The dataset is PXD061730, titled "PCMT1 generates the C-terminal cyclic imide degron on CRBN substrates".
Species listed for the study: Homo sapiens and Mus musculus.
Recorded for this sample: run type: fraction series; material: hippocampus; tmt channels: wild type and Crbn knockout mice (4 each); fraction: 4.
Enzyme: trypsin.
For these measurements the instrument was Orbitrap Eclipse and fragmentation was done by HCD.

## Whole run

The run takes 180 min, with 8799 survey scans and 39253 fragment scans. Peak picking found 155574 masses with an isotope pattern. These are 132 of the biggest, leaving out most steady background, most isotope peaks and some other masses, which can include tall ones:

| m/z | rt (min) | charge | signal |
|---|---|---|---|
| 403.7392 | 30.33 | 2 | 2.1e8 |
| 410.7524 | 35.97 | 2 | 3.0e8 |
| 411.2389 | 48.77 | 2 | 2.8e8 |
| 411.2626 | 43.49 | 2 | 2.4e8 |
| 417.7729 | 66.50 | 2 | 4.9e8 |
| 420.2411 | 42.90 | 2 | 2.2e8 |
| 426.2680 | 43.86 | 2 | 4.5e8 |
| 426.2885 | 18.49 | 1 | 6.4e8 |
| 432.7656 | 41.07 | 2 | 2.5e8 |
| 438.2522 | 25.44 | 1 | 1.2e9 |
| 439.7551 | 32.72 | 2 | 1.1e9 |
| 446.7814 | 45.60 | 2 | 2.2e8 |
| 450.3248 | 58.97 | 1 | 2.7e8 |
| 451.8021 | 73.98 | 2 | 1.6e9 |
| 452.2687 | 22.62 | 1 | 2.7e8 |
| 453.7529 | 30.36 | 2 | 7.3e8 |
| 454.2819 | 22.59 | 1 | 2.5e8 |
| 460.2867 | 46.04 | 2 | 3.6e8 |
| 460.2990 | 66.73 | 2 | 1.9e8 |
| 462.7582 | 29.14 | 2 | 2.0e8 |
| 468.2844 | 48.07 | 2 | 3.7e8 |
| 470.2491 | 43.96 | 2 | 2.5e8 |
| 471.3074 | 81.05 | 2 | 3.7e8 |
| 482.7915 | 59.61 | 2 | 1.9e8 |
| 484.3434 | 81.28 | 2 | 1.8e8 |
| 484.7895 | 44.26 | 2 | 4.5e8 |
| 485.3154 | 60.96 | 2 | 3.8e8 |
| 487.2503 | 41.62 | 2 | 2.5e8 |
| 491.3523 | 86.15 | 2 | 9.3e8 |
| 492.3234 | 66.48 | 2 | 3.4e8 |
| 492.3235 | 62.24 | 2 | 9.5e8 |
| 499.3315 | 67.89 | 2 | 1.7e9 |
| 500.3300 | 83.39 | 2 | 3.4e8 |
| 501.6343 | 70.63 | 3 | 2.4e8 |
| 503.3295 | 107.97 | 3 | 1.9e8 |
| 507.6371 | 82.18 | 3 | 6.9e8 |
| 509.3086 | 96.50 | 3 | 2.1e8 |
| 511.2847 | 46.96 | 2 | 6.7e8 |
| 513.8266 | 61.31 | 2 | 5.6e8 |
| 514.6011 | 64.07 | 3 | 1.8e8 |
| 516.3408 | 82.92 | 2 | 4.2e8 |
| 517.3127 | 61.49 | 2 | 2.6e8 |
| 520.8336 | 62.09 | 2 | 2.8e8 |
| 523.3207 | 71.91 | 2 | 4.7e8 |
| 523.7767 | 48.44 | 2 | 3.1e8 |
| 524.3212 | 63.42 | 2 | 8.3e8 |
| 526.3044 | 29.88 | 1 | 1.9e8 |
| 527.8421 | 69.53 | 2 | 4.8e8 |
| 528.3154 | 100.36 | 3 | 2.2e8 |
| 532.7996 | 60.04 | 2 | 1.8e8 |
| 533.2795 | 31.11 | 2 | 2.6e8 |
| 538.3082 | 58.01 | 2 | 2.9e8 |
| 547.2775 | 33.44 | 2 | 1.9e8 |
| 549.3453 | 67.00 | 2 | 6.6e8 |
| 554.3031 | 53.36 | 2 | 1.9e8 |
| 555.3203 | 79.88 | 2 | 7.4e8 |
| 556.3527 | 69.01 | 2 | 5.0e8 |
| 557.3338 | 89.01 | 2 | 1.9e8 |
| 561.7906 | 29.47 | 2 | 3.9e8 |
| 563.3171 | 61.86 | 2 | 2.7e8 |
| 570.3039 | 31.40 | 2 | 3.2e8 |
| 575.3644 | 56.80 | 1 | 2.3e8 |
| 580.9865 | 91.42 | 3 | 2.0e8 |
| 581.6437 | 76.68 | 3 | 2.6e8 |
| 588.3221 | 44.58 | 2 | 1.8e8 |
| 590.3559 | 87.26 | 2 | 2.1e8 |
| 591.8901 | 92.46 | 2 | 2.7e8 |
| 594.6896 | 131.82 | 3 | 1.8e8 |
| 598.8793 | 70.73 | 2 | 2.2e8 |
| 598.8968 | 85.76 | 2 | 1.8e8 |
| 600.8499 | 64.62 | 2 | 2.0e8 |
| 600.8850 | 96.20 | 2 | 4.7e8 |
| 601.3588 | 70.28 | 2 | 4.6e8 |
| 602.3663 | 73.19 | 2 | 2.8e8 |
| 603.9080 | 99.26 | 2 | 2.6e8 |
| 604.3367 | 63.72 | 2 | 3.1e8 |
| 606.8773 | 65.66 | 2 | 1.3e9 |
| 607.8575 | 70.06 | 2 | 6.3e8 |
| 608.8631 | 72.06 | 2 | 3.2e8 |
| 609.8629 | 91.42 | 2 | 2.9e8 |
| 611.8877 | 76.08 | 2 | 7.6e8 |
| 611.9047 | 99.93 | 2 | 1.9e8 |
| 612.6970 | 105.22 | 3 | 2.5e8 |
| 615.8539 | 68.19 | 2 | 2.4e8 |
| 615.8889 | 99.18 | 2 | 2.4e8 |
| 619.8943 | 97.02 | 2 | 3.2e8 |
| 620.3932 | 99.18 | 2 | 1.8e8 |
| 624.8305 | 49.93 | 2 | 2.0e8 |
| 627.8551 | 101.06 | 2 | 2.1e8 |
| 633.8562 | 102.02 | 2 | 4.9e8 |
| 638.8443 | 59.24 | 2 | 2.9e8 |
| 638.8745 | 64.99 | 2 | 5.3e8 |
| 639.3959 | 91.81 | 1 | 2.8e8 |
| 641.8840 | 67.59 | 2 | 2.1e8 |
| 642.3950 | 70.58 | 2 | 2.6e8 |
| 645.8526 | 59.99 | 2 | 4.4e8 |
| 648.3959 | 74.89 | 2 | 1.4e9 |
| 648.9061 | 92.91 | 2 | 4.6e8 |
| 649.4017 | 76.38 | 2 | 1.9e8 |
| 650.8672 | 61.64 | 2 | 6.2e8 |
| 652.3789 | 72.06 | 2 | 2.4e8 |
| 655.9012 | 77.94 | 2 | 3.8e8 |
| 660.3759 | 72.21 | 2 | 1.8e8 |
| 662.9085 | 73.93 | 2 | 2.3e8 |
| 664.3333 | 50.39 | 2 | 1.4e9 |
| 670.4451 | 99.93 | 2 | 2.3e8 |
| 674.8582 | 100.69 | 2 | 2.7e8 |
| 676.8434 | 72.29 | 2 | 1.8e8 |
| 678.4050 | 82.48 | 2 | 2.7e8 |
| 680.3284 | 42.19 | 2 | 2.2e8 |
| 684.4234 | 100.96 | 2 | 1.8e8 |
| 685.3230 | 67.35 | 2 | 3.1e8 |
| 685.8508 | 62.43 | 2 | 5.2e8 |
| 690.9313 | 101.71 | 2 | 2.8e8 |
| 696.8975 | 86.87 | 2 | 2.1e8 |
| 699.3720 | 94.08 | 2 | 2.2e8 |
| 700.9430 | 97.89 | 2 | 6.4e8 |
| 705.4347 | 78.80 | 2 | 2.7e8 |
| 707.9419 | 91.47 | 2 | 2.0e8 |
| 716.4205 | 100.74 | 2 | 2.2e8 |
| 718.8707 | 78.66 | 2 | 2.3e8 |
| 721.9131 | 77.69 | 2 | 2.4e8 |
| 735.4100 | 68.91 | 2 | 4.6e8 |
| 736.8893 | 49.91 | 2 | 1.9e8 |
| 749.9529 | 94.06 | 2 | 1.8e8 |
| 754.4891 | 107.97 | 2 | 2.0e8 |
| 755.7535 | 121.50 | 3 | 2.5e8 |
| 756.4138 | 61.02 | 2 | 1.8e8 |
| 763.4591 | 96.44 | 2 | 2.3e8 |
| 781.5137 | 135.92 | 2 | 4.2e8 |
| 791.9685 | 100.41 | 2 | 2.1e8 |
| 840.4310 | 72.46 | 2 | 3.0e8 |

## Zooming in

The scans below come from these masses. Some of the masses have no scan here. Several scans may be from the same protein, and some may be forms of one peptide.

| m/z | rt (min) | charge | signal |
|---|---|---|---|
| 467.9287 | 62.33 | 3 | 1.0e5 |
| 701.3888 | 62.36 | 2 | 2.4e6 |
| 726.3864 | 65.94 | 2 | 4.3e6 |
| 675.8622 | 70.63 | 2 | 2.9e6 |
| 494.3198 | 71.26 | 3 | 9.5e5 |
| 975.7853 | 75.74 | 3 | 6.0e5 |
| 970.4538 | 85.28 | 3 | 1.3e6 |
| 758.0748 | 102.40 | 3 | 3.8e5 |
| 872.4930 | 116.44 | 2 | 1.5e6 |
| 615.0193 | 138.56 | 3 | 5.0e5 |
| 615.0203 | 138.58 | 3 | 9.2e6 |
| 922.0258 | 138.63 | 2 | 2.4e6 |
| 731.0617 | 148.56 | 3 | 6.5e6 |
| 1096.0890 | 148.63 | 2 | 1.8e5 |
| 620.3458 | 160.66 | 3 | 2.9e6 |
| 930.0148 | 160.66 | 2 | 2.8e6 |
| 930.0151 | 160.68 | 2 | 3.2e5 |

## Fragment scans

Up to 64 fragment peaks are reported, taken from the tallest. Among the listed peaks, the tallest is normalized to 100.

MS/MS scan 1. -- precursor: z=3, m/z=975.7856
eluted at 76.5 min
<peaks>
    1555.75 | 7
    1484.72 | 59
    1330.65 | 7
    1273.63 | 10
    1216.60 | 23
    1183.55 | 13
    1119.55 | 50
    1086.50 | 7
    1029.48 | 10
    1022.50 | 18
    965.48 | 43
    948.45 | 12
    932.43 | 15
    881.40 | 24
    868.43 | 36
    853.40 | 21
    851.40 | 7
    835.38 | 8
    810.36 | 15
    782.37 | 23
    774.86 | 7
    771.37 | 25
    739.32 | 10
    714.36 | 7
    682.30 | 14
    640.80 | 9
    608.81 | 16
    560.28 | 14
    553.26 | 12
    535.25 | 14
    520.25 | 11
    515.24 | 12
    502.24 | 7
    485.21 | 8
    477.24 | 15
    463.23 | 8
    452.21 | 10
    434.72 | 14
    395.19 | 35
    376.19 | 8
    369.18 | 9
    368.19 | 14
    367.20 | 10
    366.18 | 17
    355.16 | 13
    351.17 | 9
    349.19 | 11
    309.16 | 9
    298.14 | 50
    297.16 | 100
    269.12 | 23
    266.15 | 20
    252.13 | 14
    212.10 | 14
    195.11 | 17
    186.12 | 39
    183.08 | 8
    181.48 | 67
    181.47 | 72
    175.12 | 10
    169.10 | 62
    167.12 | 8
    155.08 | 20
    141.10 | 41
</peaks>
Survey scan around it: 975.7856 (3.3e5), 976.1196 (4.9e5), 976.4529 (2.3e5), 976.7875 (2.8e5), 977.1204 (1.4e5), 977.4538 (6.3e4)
Interpretation: (+42.01)-SAPAQPPAEGTEGAAPGGGPPGPPPNM(+15.99)TSNR (90%)
Annotation:
175.12	y(1)
183.08	b(2)-H2O
298.14	b(3)
351.17	b(4)-H2O
369.18	b(4)
376.19	y(3)
477.24	y(4)
515.24	y(9)++
560.28	y(5)-CH4SO
608.81	y(12)-CH4SO++
640.80	y(12)++
771.37	y(7)-CH4SO
774.86	y(16)++
835.38	y(7)
868.43	y(8)-CH4SO
932.43	y(8)
948.45	b(10)
965.48	y(9)-CH4SO
1022.50	y(10)-CH4SO
1029.48	y(9)
1086.50	y(10)
1119.55	y(11)-CH4SO
1183.55	y(11)
1216.60	y(12)-CH4SO
1273.63	y(13)-CH4SO
1330.65	y(14)-CH4SO
1484.72	y(16)-CH4SO
1555.75	y(17)-CH4SO

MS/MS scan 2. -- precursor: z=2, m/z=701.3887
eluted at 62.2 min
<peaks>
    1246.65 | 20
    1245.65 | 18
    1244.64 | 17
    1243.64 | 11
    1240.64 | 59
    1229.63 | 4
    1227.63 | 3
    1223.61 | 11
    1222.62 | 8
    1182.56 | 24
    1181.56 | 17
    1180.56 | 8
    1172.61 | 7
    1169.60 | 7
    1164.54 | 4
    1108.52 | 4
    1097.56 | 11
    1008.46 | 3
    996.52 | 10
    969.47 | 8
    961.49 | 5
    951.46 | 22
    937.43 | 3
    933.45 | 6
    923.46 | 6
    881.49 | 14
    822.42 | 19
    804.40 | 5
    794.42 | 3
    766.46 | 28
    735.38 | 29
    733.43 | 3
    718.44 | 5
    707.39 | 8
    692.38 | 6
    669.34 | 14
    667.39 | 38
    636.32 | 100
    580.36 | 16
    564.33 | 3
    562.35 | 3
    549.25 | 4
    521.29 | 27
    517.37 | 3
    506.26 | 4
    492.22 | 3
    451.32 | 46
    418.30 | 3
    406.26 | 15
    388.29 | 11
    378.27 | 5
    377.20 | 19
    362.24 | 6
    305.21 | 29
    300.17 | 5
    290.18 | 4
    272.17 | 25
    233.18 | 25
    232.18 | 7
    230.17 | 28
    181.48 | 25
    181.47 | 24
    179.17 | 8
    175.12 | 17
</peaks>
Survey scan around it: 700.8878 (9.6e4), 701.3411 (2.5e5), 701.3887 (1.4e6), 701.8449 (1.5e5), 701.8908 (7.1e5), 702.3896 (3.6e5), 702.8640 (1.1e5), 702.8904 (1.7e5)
Interpretation: (+304.21)-TDDVSEK(+304.21) (99%)
Annotation:
305.21	intact tag
378.27	a(1)
406.26	b(1)
451.32	y(1)
521.29	b(2)
562.35	y(2)-H2O
580.36	y(2)
636.32	b(3)
667.39	y(3)
692.38	prec-H2O++
707.39	a(4)
735.38	b(4)
766.46	y(4)
794.42	a(5)
804.40	b(5)-H2O
822.42	b(5)
881.49	y(5)
923.46	a(6)
933.45	b(6)-H2O
951.46	b(6)
996.52	y(6)

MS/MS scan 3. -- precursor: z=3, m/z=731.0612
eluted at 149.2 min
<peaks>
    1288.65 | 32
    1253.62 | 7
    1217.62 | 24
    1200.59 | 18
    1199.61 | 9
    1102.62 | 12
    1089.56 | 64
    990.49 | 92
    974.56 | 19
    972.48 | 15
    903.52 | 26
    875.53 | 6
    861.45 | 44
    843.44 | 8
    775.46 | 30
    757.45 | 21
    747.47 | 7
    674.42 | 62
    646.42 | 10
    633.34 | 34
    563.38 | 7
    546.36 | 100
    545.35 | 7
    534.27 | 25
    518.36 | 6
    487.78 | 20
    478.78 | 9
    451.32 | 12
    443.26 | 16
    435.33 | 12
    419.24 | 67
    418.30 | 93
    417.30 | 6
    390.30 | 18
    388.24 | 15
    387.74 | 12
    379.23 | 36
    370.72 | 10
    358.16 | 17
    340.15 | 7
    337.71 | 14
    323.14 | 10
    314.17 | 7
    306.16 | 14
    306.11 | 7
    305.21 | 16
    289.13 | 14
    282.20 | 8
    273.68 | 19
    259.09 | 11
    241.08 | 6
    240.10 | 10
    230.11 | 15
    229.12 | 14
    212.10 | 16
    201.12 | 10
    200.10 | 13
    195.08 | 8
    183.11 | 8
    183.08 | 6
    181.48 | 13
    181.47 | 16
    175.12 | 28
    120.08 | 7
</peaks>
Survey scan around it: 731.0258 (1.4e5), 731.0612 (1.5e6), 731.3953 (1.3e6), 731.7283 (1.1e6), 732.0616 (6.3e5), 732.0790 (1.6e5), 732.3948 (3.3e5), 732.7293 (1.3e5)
Interpretation: (+304.21)-LQQTQAQVEEVVDIMR (99%)
Annotation:
175.12	y(1)
200.10	internal QA
201.12	internal VE-CO
212.10	internal QT-H2O
229.12	internal VE
230.11	internal QT
241.08	internal EE-H2O
259.09	internal EE
289.13	y(2)-NH3
305.21	intact tag
306.16	y(2)
314.17	internal VVD
340.15	internal VEE-H2O
358.16	internal VEE
390.30	a(1)
418.30	b(1)
419.24	y(3)
518.36	a(2)
534.27	y(4)
546.36	b(2)
633.34	y(5)
646.42	a(3)
674.42	b(3)
747.47	a(4)
757.45	b(4)-H2O
775.46	b(4)
843.44	y(7)-H2O
861.45	y(7)
875.53	a(5)
903.52	b(5)
972.48	y(8)-H2O
974.56	b(6)
990.49	y(8)
1089.56	y(9)
1102.62	b(7)
1199.61	y(10)-H2O
1200.59	y(10)-NH3
1217.62	y(10)
1288.65	y(11)

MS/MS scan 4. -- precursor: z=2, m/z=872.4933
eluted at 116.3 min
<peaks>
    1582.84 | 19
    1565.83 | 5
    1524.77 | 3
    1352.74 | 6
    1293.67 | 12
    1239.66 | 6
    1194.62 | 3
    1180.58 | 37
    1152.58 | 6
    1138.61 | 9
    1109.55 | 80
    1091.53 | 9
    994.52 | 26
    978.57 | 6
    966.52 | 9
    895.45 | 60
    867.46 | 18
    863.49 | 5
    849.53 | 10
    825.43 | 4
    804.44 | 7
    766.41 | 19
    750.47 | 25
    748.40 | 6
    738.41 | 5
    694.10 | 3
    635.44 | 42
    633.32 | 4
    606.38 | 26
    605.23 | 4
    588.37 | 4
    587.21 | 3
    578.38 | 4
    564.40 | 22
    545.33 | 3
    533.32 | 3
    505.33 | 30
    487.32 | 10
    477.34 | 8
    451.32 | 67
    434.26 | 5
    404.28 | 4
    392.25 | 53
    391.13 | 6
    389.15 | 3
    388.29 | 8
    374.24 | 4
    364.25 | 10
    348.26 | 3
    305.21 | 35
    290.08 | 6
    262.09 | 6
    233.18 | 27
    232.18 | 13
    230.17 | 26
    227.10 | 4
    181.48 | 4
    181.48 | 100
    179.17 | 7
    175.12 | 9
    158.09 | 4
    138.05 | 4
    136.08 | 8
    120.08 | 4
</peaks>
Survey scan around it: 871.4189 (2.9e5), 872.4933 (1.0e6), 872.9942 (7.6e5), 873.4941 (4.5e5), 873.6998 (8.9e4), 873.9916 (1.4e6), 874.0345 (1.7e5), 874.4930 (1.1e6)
Interpretation: (+304.21)-VTNM(+15.99)EVADLK(+304.21) (50%); (+304.21)-VTNM(+15.99)EVALDK(+304.21) (25%)
The peaks leave doubt about the order of one residue pair.
Annotation, taking the likeliest candidate:
305.21	intact tag
391.13	internal NM(+15.99)E
404.28	b(1)
451.32	y(1)
477.34	a(2)
487.32	b(2)-H2O
505.33	b(2)
564.40	y(2)
738.41	a(4)
748.40	b(4)-H2O
750.47	y(4)
766.41	b(4)
849.53	y(5)
863.49	prec-H2O++
867.46	a(5)
895.45	b(5)
966.52	a(6)
978.57	y(6)
994.52	b(6)
1180.58	b(8)
1239.66	y(8)
1293.67	b(9)

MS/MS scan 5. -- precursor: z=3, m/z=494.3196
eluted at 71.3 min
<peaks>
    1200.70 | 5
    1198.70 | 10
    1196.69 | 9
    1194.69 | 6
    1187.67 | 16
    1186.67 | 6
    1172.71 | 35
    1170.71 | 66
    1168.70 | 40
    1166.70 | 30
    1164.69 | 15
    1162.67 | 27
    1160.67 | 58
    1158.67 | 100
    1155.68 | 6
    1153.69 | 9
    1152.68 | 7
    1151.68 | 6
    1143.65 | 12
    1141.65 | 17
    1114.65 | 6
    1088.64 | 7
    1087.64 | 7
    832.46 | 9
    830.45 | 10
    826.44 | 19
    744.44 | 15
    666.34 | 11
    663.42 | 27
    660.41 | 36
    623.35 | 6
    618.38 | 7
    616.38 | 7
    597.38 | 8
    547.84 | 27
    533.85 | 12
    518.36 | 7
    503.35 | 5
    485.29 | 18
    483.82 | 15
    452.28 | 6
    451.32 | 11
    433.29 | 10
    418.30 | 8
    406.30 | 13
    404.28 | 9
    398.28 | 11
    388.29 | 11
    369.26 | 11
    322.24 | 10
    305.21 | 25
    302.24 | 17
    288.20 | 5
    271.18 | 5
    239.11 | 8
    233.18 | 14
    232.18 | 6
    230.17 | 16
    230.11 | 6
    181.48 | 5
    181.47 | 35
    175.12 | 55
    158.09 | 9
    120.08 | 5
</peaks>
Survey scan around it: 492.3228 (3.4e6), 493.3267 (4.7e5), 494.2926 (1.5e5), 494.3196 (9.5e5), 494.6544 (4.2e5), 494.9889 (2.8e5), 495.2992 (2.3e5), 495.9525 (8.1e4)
Interpretation: (+304.21)-K(+304.21)QTQVLR (99%)
Annotation:
158.09	y(1)-NH3
175.12	y(1)
271.18	y(2)-NH3
288.20	y(2)
305.21	intact tag
369.26	b(1)++
433.29	b(2)++
483.82	b(3)++
547.84	b(4)++
597.38	b(5)++
616.38	y(5)
744.44	y(6)

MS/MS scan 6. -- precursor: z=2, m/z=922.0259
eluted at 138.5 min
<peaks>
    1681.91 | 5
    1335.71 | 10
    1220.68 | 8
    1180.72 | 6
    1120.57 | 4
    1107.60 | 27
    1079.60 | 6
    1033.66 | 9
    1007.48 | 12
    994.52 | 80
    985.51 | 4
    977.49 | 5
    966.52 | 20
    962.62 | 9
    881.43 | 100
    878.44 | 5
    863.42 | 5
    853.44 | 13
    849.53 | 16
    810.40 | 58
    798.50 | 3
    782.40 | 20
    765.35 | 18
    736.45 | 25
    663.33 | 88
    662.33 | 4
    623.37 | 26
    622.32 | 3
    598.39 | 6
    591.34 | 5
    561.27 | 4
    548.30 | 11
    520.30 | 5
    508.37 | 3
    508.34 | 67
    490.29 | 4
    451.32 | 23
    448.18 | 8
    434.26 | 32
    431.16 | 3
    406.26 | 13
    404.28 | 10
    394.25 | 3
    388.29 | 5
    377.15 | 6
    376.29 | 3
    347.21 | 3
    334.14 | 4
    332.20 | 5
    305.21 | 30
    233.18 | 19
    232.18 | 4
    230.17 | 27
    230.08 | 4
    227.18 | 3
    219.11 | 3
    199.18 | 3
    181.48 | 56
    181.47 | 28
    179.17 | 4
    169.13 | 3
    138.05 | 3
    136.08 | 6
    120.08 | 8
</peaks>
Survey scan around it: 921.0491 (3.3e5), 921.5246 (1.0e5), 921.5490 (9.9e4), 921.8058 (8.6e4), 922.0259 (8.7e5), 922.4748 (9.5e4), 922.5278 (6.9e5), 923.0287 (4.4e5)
Interpretation: (+304.21)-ENDFALIIDGK(+304.21) (99%)
Annotation:
120.08	imm. F
199.18	internal LI-CO
219.11	internal FA
227.18	internal LI
230.08	internal ND
305.21	intact tag
332.20	internal FAL
334.14	internal DFA
377.15	internal NDF
406.26	a(1)
434.26	b(1)
448.18	internal NDFA
451.32	y(1)
508.34	y(2)
520.30	a(2)
548.30	b(2)
623.37	y(3)
663.33	b(3)
736.45	y(4)
782.40	a(4)
810.40	b(4)
849.53	y(5)
853.44	a(5)
863.42	b(5)-H2O
881.43	b(5)
962.62	y(6)
966.52	a(6)
977.49	b(6)-NH3
994.52	b(6)
1033.66	y(7)
1079.60	a(7)
1107.60	b(7)
1180.72	y(8)
1220.68	b(8)
1335.71	b(9)

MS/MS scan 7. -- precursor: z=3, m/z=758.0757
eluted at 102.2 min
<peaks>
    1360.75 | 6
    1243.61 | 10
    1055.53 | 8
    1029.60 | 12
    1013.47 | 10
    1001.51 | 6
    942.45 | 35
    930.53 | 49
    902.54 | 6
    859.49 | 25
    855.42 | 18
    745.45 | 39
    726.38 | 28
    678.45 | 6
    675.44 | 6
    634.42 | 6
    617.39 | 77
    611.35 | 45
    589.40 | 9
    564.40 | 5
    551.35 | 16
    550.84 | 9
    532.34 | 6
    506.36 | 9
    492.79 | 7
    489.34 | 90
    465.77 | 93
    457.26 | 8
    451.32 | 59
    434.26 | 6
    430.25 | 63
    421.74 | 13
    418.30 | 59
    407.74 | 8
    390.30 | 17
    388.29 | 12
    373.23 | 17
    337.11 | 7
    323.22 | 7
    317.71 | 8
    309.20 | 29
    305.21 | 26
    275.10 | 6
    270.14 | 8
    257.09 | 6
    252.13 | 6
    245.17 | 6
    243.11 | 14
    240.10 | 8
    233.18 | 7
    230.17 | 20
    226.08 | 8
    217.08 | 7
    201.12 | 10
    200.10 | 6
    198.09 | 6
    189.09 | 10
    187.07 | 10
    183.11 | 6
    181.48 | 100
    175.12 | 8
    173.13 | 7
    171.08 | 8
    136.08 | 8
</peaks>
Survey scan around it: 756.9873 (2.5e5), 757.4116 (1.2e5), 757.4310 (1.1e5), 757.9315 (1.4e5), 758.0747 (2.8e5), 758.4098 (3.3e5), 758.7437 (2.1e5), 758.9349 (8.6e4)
Interpretation: (+304.21)-LAQQNAVTSLSEDC(+57.02)K(+304.21) (99%)
Annotation:
171.08	internal TS-H2O
173.13	internal VT-CO
183.11	internal VT-H2O
189.09	internal TS
200.10	internal AQ
201.12	internal VT
217.08	internal SE
243.11	internal QN
305.21	intact tag
390.30	a(1)
418.30	b(1)
451.32	y(1)
489.34	b(2)
589.40	a(3)
611.35	y(2)
617.39	b(3)
726.38	y(3)
745.45	b(4)
855.42	y(4)
859.49	b(5)
902.54	a(6)
930.53	b(6)
942.45	y(5)
1029.60	b(7)
1055.53	y(6)
1243.61	y(8)

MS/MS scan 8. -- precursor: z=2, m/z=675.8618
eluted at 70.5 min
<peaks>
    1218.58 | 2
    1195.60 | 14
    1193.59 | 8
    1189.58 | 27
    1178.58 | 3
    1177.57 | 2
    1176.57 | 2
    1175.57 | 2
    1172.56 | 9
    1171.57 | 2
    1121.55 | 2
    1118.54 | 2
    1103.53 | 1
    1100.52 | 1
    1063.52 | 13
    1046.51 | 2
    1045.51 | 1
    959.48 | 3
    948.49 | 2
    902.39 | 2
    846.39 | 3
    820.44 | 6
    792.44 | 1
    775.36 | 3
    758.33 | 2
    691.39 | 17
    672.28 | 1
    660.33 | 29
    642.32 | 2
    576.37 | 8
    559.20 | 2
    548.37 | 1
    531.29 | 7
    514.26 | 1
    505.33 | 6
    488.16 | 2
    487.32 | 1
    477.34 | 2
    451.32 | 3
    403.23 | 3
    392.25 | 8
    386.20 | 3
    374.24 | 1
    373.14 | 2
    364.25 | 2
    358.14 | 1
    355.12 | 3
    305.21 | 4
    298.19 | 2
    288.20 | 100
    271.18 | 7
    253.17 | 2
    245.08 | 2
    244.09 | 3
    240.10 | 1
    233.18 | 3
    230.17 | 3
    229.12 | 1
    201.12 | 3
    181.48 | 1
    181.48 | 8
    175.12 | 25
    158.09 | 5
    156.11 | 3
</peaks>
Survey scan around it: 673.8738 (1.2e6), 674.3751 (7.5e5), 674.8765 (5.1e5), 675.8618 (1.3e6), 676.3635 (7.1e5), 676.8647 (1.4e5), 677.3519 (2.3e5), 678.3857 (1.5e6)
Interpretation: (+304.21)-SLADQEEVR (55%); (+304.21)-SLADEQEVR (45%)
The peaks leave doubt about the order of one residue pair.
Annotation, taking the likeliest candidate:
158.09	y(1)-NH3
175.12	y(1)
305.21	intact tag
355.12	internal DQE-H2O
364.25	a(1)
373.14	internal DQE
386.20	y(3)-NH3
392.25	b(1)
403.23	y(3)
477.34	a(2)
487.32	b(2)-H2O
505.33	b(2)
514.26	y(4)-H2O
548.37	a(3)
576.37	b(3)
642.32	y(5)-H2O
660.33	y(5)
691.39	b(4)
758.33	y(6)-NH3
775.36	y(6)
846.39	y(7)
948.49	b(6)
959.48	y(8)

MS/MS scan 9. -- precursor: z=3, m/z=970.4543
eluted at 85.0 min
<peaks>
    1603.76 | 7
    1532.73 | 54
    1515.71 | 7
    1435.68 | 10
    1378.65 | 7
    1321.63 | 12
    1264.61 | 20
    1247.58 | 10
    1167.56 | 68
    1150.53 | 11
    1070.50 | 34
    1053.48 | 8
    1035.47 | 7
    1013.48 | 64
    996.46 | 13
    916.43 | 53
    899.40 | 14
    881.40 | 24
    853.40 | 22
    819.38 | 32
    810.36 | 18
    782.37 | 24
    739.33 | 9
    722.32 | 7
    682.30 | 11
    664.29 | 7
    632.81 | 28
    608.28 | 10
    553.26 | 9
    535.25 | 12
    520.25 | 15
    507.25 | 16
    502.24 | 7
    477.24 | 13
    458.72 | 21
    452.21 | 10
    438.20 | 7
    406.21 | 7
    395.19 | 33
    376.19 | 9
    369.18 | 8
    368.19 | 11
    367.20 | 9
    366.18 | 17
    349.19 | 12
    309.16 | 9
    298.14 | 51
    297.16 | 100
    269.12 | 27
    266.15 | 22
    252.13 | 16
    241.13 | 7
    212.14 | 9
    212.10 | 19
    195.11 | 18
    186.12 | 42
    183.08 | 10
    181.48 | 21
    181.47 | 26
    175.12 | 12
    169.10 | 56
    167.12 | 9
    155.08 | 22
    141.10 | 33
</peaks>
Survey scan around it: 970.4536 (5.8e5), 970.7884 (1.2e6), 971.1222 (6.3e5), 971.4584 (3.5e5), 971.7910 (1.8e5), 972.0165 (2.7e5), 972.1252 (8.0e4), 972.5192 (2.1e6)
Compared with scan 1, the neutral mass is about 15.99 Da lighter. Recurring here: that scan's b(3), b(4), y(1), y(3) and y(4). Shifted by that mass, divided by the ion's charge: scan 1's y(7) to 819.38, y(8) to 916.43, y(9) to 1013.48, y(9)++ to 507.25, y(10) to 1070.50.
Interpretation: (+42.01)-SAPAQPPAEGTEGAAPGGGPPGPPPNMTSNR (99%)
Annotation:
141.10	internal AP-CO
155.08	internal PG
167.12	internal PP-CO
169.10	internal AP
175.12	y(1)
183.08	b(2)-H2O
195.11	internal PP
212.10	internal PN
252.13	internal GPP
266.15	internal PPA
269.12	internal PGGG
297.16	internal PAQ
298.14	b(3)
309.16	internal PPN
349.19	internal PPGP
366.18	internal PGGGP
368.19	internal APAQ
369.18	b(4)
376.19	y(3)
395.19	internal PPAE
406.21	internal PPPN
452.21	internal PPAEG
458.72	y(8)++
477.24	y(4)
507.25	y(9)++
553.26	internal PPAEGT
608.28	y(5)
632.81	y(12)++
722.32	y(6)
819.38	y(7)
899.40	y(8)-NH3
916.43	y(8)
996.46	y(9)-NH3
1013.48	y(9)
1053.48	y(10)-NH3
1070.50	y(10)
1150.53	y(11)-NH3
1167.56	y(11)
1247.58	y(12)-NH3
1264.61	y(12)
1321.63	y(13)
1378.65	y(14)
1435.68	y(15)
1515.71	y(16)-NH3
1532.73	y(16)
1603.76	y(17)

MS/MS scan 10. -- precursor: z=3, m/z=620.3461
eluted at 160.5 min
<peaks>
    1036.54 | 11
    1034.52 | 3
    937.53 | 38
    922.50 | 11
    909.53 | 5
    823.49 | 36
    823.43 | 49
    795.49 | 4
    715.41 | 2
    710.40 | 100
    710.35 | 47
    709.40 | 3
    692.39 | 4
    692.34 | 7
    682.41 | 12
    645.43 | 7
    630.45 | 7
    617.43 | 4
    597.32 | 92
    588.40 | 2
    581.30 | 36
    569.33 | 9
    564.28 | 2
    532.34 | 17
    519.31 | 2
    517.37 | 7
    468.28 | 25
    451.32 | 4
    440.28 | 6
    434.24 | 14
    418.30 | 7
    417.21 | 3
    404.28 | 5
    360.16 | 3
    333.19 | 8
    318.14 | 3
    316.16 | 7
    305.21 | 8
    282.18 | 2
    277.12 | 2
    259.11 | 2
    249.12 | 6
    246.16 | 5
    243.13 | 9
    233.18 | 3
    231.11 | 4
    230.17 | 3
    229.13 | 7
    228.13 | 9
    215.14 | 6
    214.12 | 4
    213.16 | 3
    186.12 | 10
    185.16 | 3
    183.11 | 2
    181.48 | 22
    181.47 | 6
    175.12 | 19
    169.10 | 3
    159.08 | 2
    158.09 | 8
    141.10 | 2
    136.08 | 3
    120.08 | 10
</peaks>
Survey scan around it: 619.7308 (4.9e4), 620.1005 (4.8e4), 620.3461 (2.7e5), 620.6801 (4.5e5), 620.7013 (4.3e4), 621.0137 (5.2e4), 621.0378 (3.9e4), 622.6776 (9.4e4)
Interpretation: (+304.21)-YELLNVLEFTSAR (99%)
Annotation:
120.08	imm. F
136.08	imm. Y
158.09	y(1)-NH3
159.08	internal SA
175.12	y(1)
185.16	internal VL-CO
186.12	internal NV-CO
213.16	internal VL
214.12	internal NV
215.14	internal EL-CO
228.13	internal LN
229.13	y(2)-NH3
231.11	internal FT-H2O
243.13	internal EL
246.16	y(2)
249.12	internal FT
259.11	internal EF-H2O
277.12	internal EF
305.21	intact tag
316.16	y(3)-NH3
333.19	y(3)
417.21	y(4)-NH3
434.24	y(4)
440.28	a(1)
468.28	b(1)
564.28	y(5)-NH3
569.33	a(2)
581.30	y(5)
597.32	b(2)
682.41	a(3)
692.34	y(6)-H2O
692.39	b(3)-H2O
710.35	y(6)
710.40	b(3)
795.49	a(4)
823.43	y(7)
823.49	b(4)
909.53	a(5)
922.50	y(8)
937.53	b(5)
1036.54	y(9)

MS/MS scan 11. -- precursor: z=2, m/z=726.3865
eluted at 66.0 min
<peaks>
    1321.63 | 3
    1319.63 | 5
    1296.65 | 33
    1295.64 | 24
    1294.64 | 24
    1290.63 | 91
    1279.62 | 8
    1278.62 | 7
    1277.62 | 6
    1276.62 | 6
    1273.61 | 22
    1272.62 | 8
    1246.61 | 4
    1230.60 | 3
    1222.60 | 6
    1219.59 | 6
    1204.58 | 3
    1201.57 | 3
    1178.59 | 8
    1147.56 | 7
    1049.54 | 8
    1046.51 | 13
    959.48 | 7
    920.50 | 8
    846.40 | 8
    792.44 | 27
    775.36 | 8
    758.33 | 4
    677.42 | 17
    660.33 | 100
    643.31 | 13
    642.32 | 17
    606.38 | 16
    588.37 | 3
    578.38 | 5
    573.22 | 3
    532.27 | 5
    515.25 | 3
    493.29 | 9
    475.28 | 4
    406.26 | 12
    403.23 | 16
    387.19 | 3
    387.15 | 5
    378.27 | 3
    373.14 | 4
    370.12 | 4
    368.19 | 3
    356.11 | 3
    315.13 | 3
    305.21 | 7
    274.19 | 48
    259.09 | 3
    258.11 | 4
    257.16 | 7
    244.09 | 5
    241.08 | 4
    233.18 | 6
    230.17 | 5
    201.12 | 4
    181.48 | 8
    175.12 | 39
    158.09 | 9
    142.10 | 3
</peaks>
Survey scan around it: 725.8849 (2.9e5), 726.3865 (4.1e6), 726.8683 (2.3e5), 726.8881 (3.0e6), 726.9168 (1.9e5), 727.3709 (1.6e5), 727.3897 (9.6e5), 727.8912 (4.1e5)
Interpretation: (+304.21)-TSLADQEEVR (99%)
Annotation:
158.09	y(1)-NH3
175.12	y(1)
201.12	internal SL
241.08	internal EE-H2O
244.09	internal DQ
257.16	y(2)-NH3
258.11	internal QE
259.09	internal EE
274.19	y(2)
305.21	intact tag
315.13	internal ADQ
373.14	internal DQE
378.27	a(1)
387.15	internal QEE
387.19	internal SLAD
403.23	y(3)
406.26	b(1)
475.28	b(2)-H2O
493.29	b(2)
515.25	y(4)-NH3
532.27	y(4)
578.38	a(3)
588.37	b(3)-H2O
606.38	b(3)
642.32	y(5)-H2O
643.31	y(5)-NH3
660.33	y(5)
677.42	b(4)
758.33	y(6)-NH3
775.36	y(6)
792.44	b(5)
846.40	y(7)
920.50	b(6)
959.48	y(8)
1046.51	y(9)
1049.54	b(7)
1178.59	b(8)

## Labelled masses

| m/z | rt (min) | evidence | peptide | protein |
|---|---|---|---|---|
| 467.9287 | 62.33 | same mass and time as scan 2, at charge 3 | (+304.21)-TDDVSEK(+304.21) | Atp8a1 |
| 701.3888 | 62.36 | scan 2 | (+304.21)-TDDVSEK(+304.21) | Atp8a1 |
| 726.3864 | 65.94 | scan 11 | (+304.21)-TSLADQEEVR | Atp8a1 |
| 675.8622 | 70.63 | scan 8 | (+304.21)-SLADQEEVR (uncertain) | Atp8a1, if the peptide is right |
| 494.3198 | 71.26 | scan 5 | (+304.21)-K(+304.21)QTQVLR | Atp8a1 |
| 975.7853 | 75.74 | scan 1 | (+42.01)-SAPAQPPAEGTEGAAPGGGPPGPPPNM(+15.99)TSNR | Vamp1 |
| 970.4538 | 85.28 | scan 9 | (+42.01)-SAPAQPPAEGTEGAAPGGGPPGPPPNMTSNR | Vamp1 |
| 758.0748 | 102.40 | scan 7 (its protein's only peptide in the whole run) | (+304.21)-LAQQNAVTSLSEDC(+57.02)K(+304.21) | Ptk2b (rests on one peptide) |
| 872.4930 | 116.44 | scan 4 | (+304.21)-VTNM(+15.99)EVADLK(+304.21) (uncertain) | - |
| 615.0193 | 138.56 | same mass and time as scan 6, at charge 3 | (+304.21)-ENDFALIIDGK(+304.21) | Atp8a1 |
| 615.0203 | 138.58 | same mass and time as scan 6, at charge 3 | (+304.21)-ENDFALIIDGK(+304.21) | Atp8a1 |
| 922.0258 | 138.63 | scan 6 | (+304.21)-ENDFALIIDGK(+304.21) | Atp8a1 |
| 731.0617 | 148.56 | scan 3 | (+304.21)-LQQTQAQVEEVVDIMR | Vamp1 |
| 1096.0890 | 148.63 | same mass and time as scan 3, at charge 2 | (+304.21)-LQQTQAQVEEVVDIMR | Vamp1 |
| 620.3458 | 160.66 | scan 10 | (+304.21)-YELLNVLEFTSAR | Atp8a1 |
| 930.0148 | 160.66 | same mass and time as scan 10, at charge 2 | (+304.21)-YELLNVLEFTSAR | Atp8a1 |
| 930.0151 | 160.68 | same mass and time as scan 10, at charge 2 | (+304.21)-YELLNVLEFTSAR | Atp8a1 |

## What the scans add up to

- Scans 1, 3 and 9: 2 peptides of Vesicle-associated membrane protein 1 (Vamp1, Q62442). These scans cover residues 2-32 and 34-49 of its 118 residues.
- Scans 2, 5, 6, 10 and 11: 5 peptides of Phospholipid-transporting ATPase IA (Atp8a1, P70704). These scans cover residues 21-37, 133-139, 541-553 and 737-747 of its 1164 residues. Scan 8 may belong here too.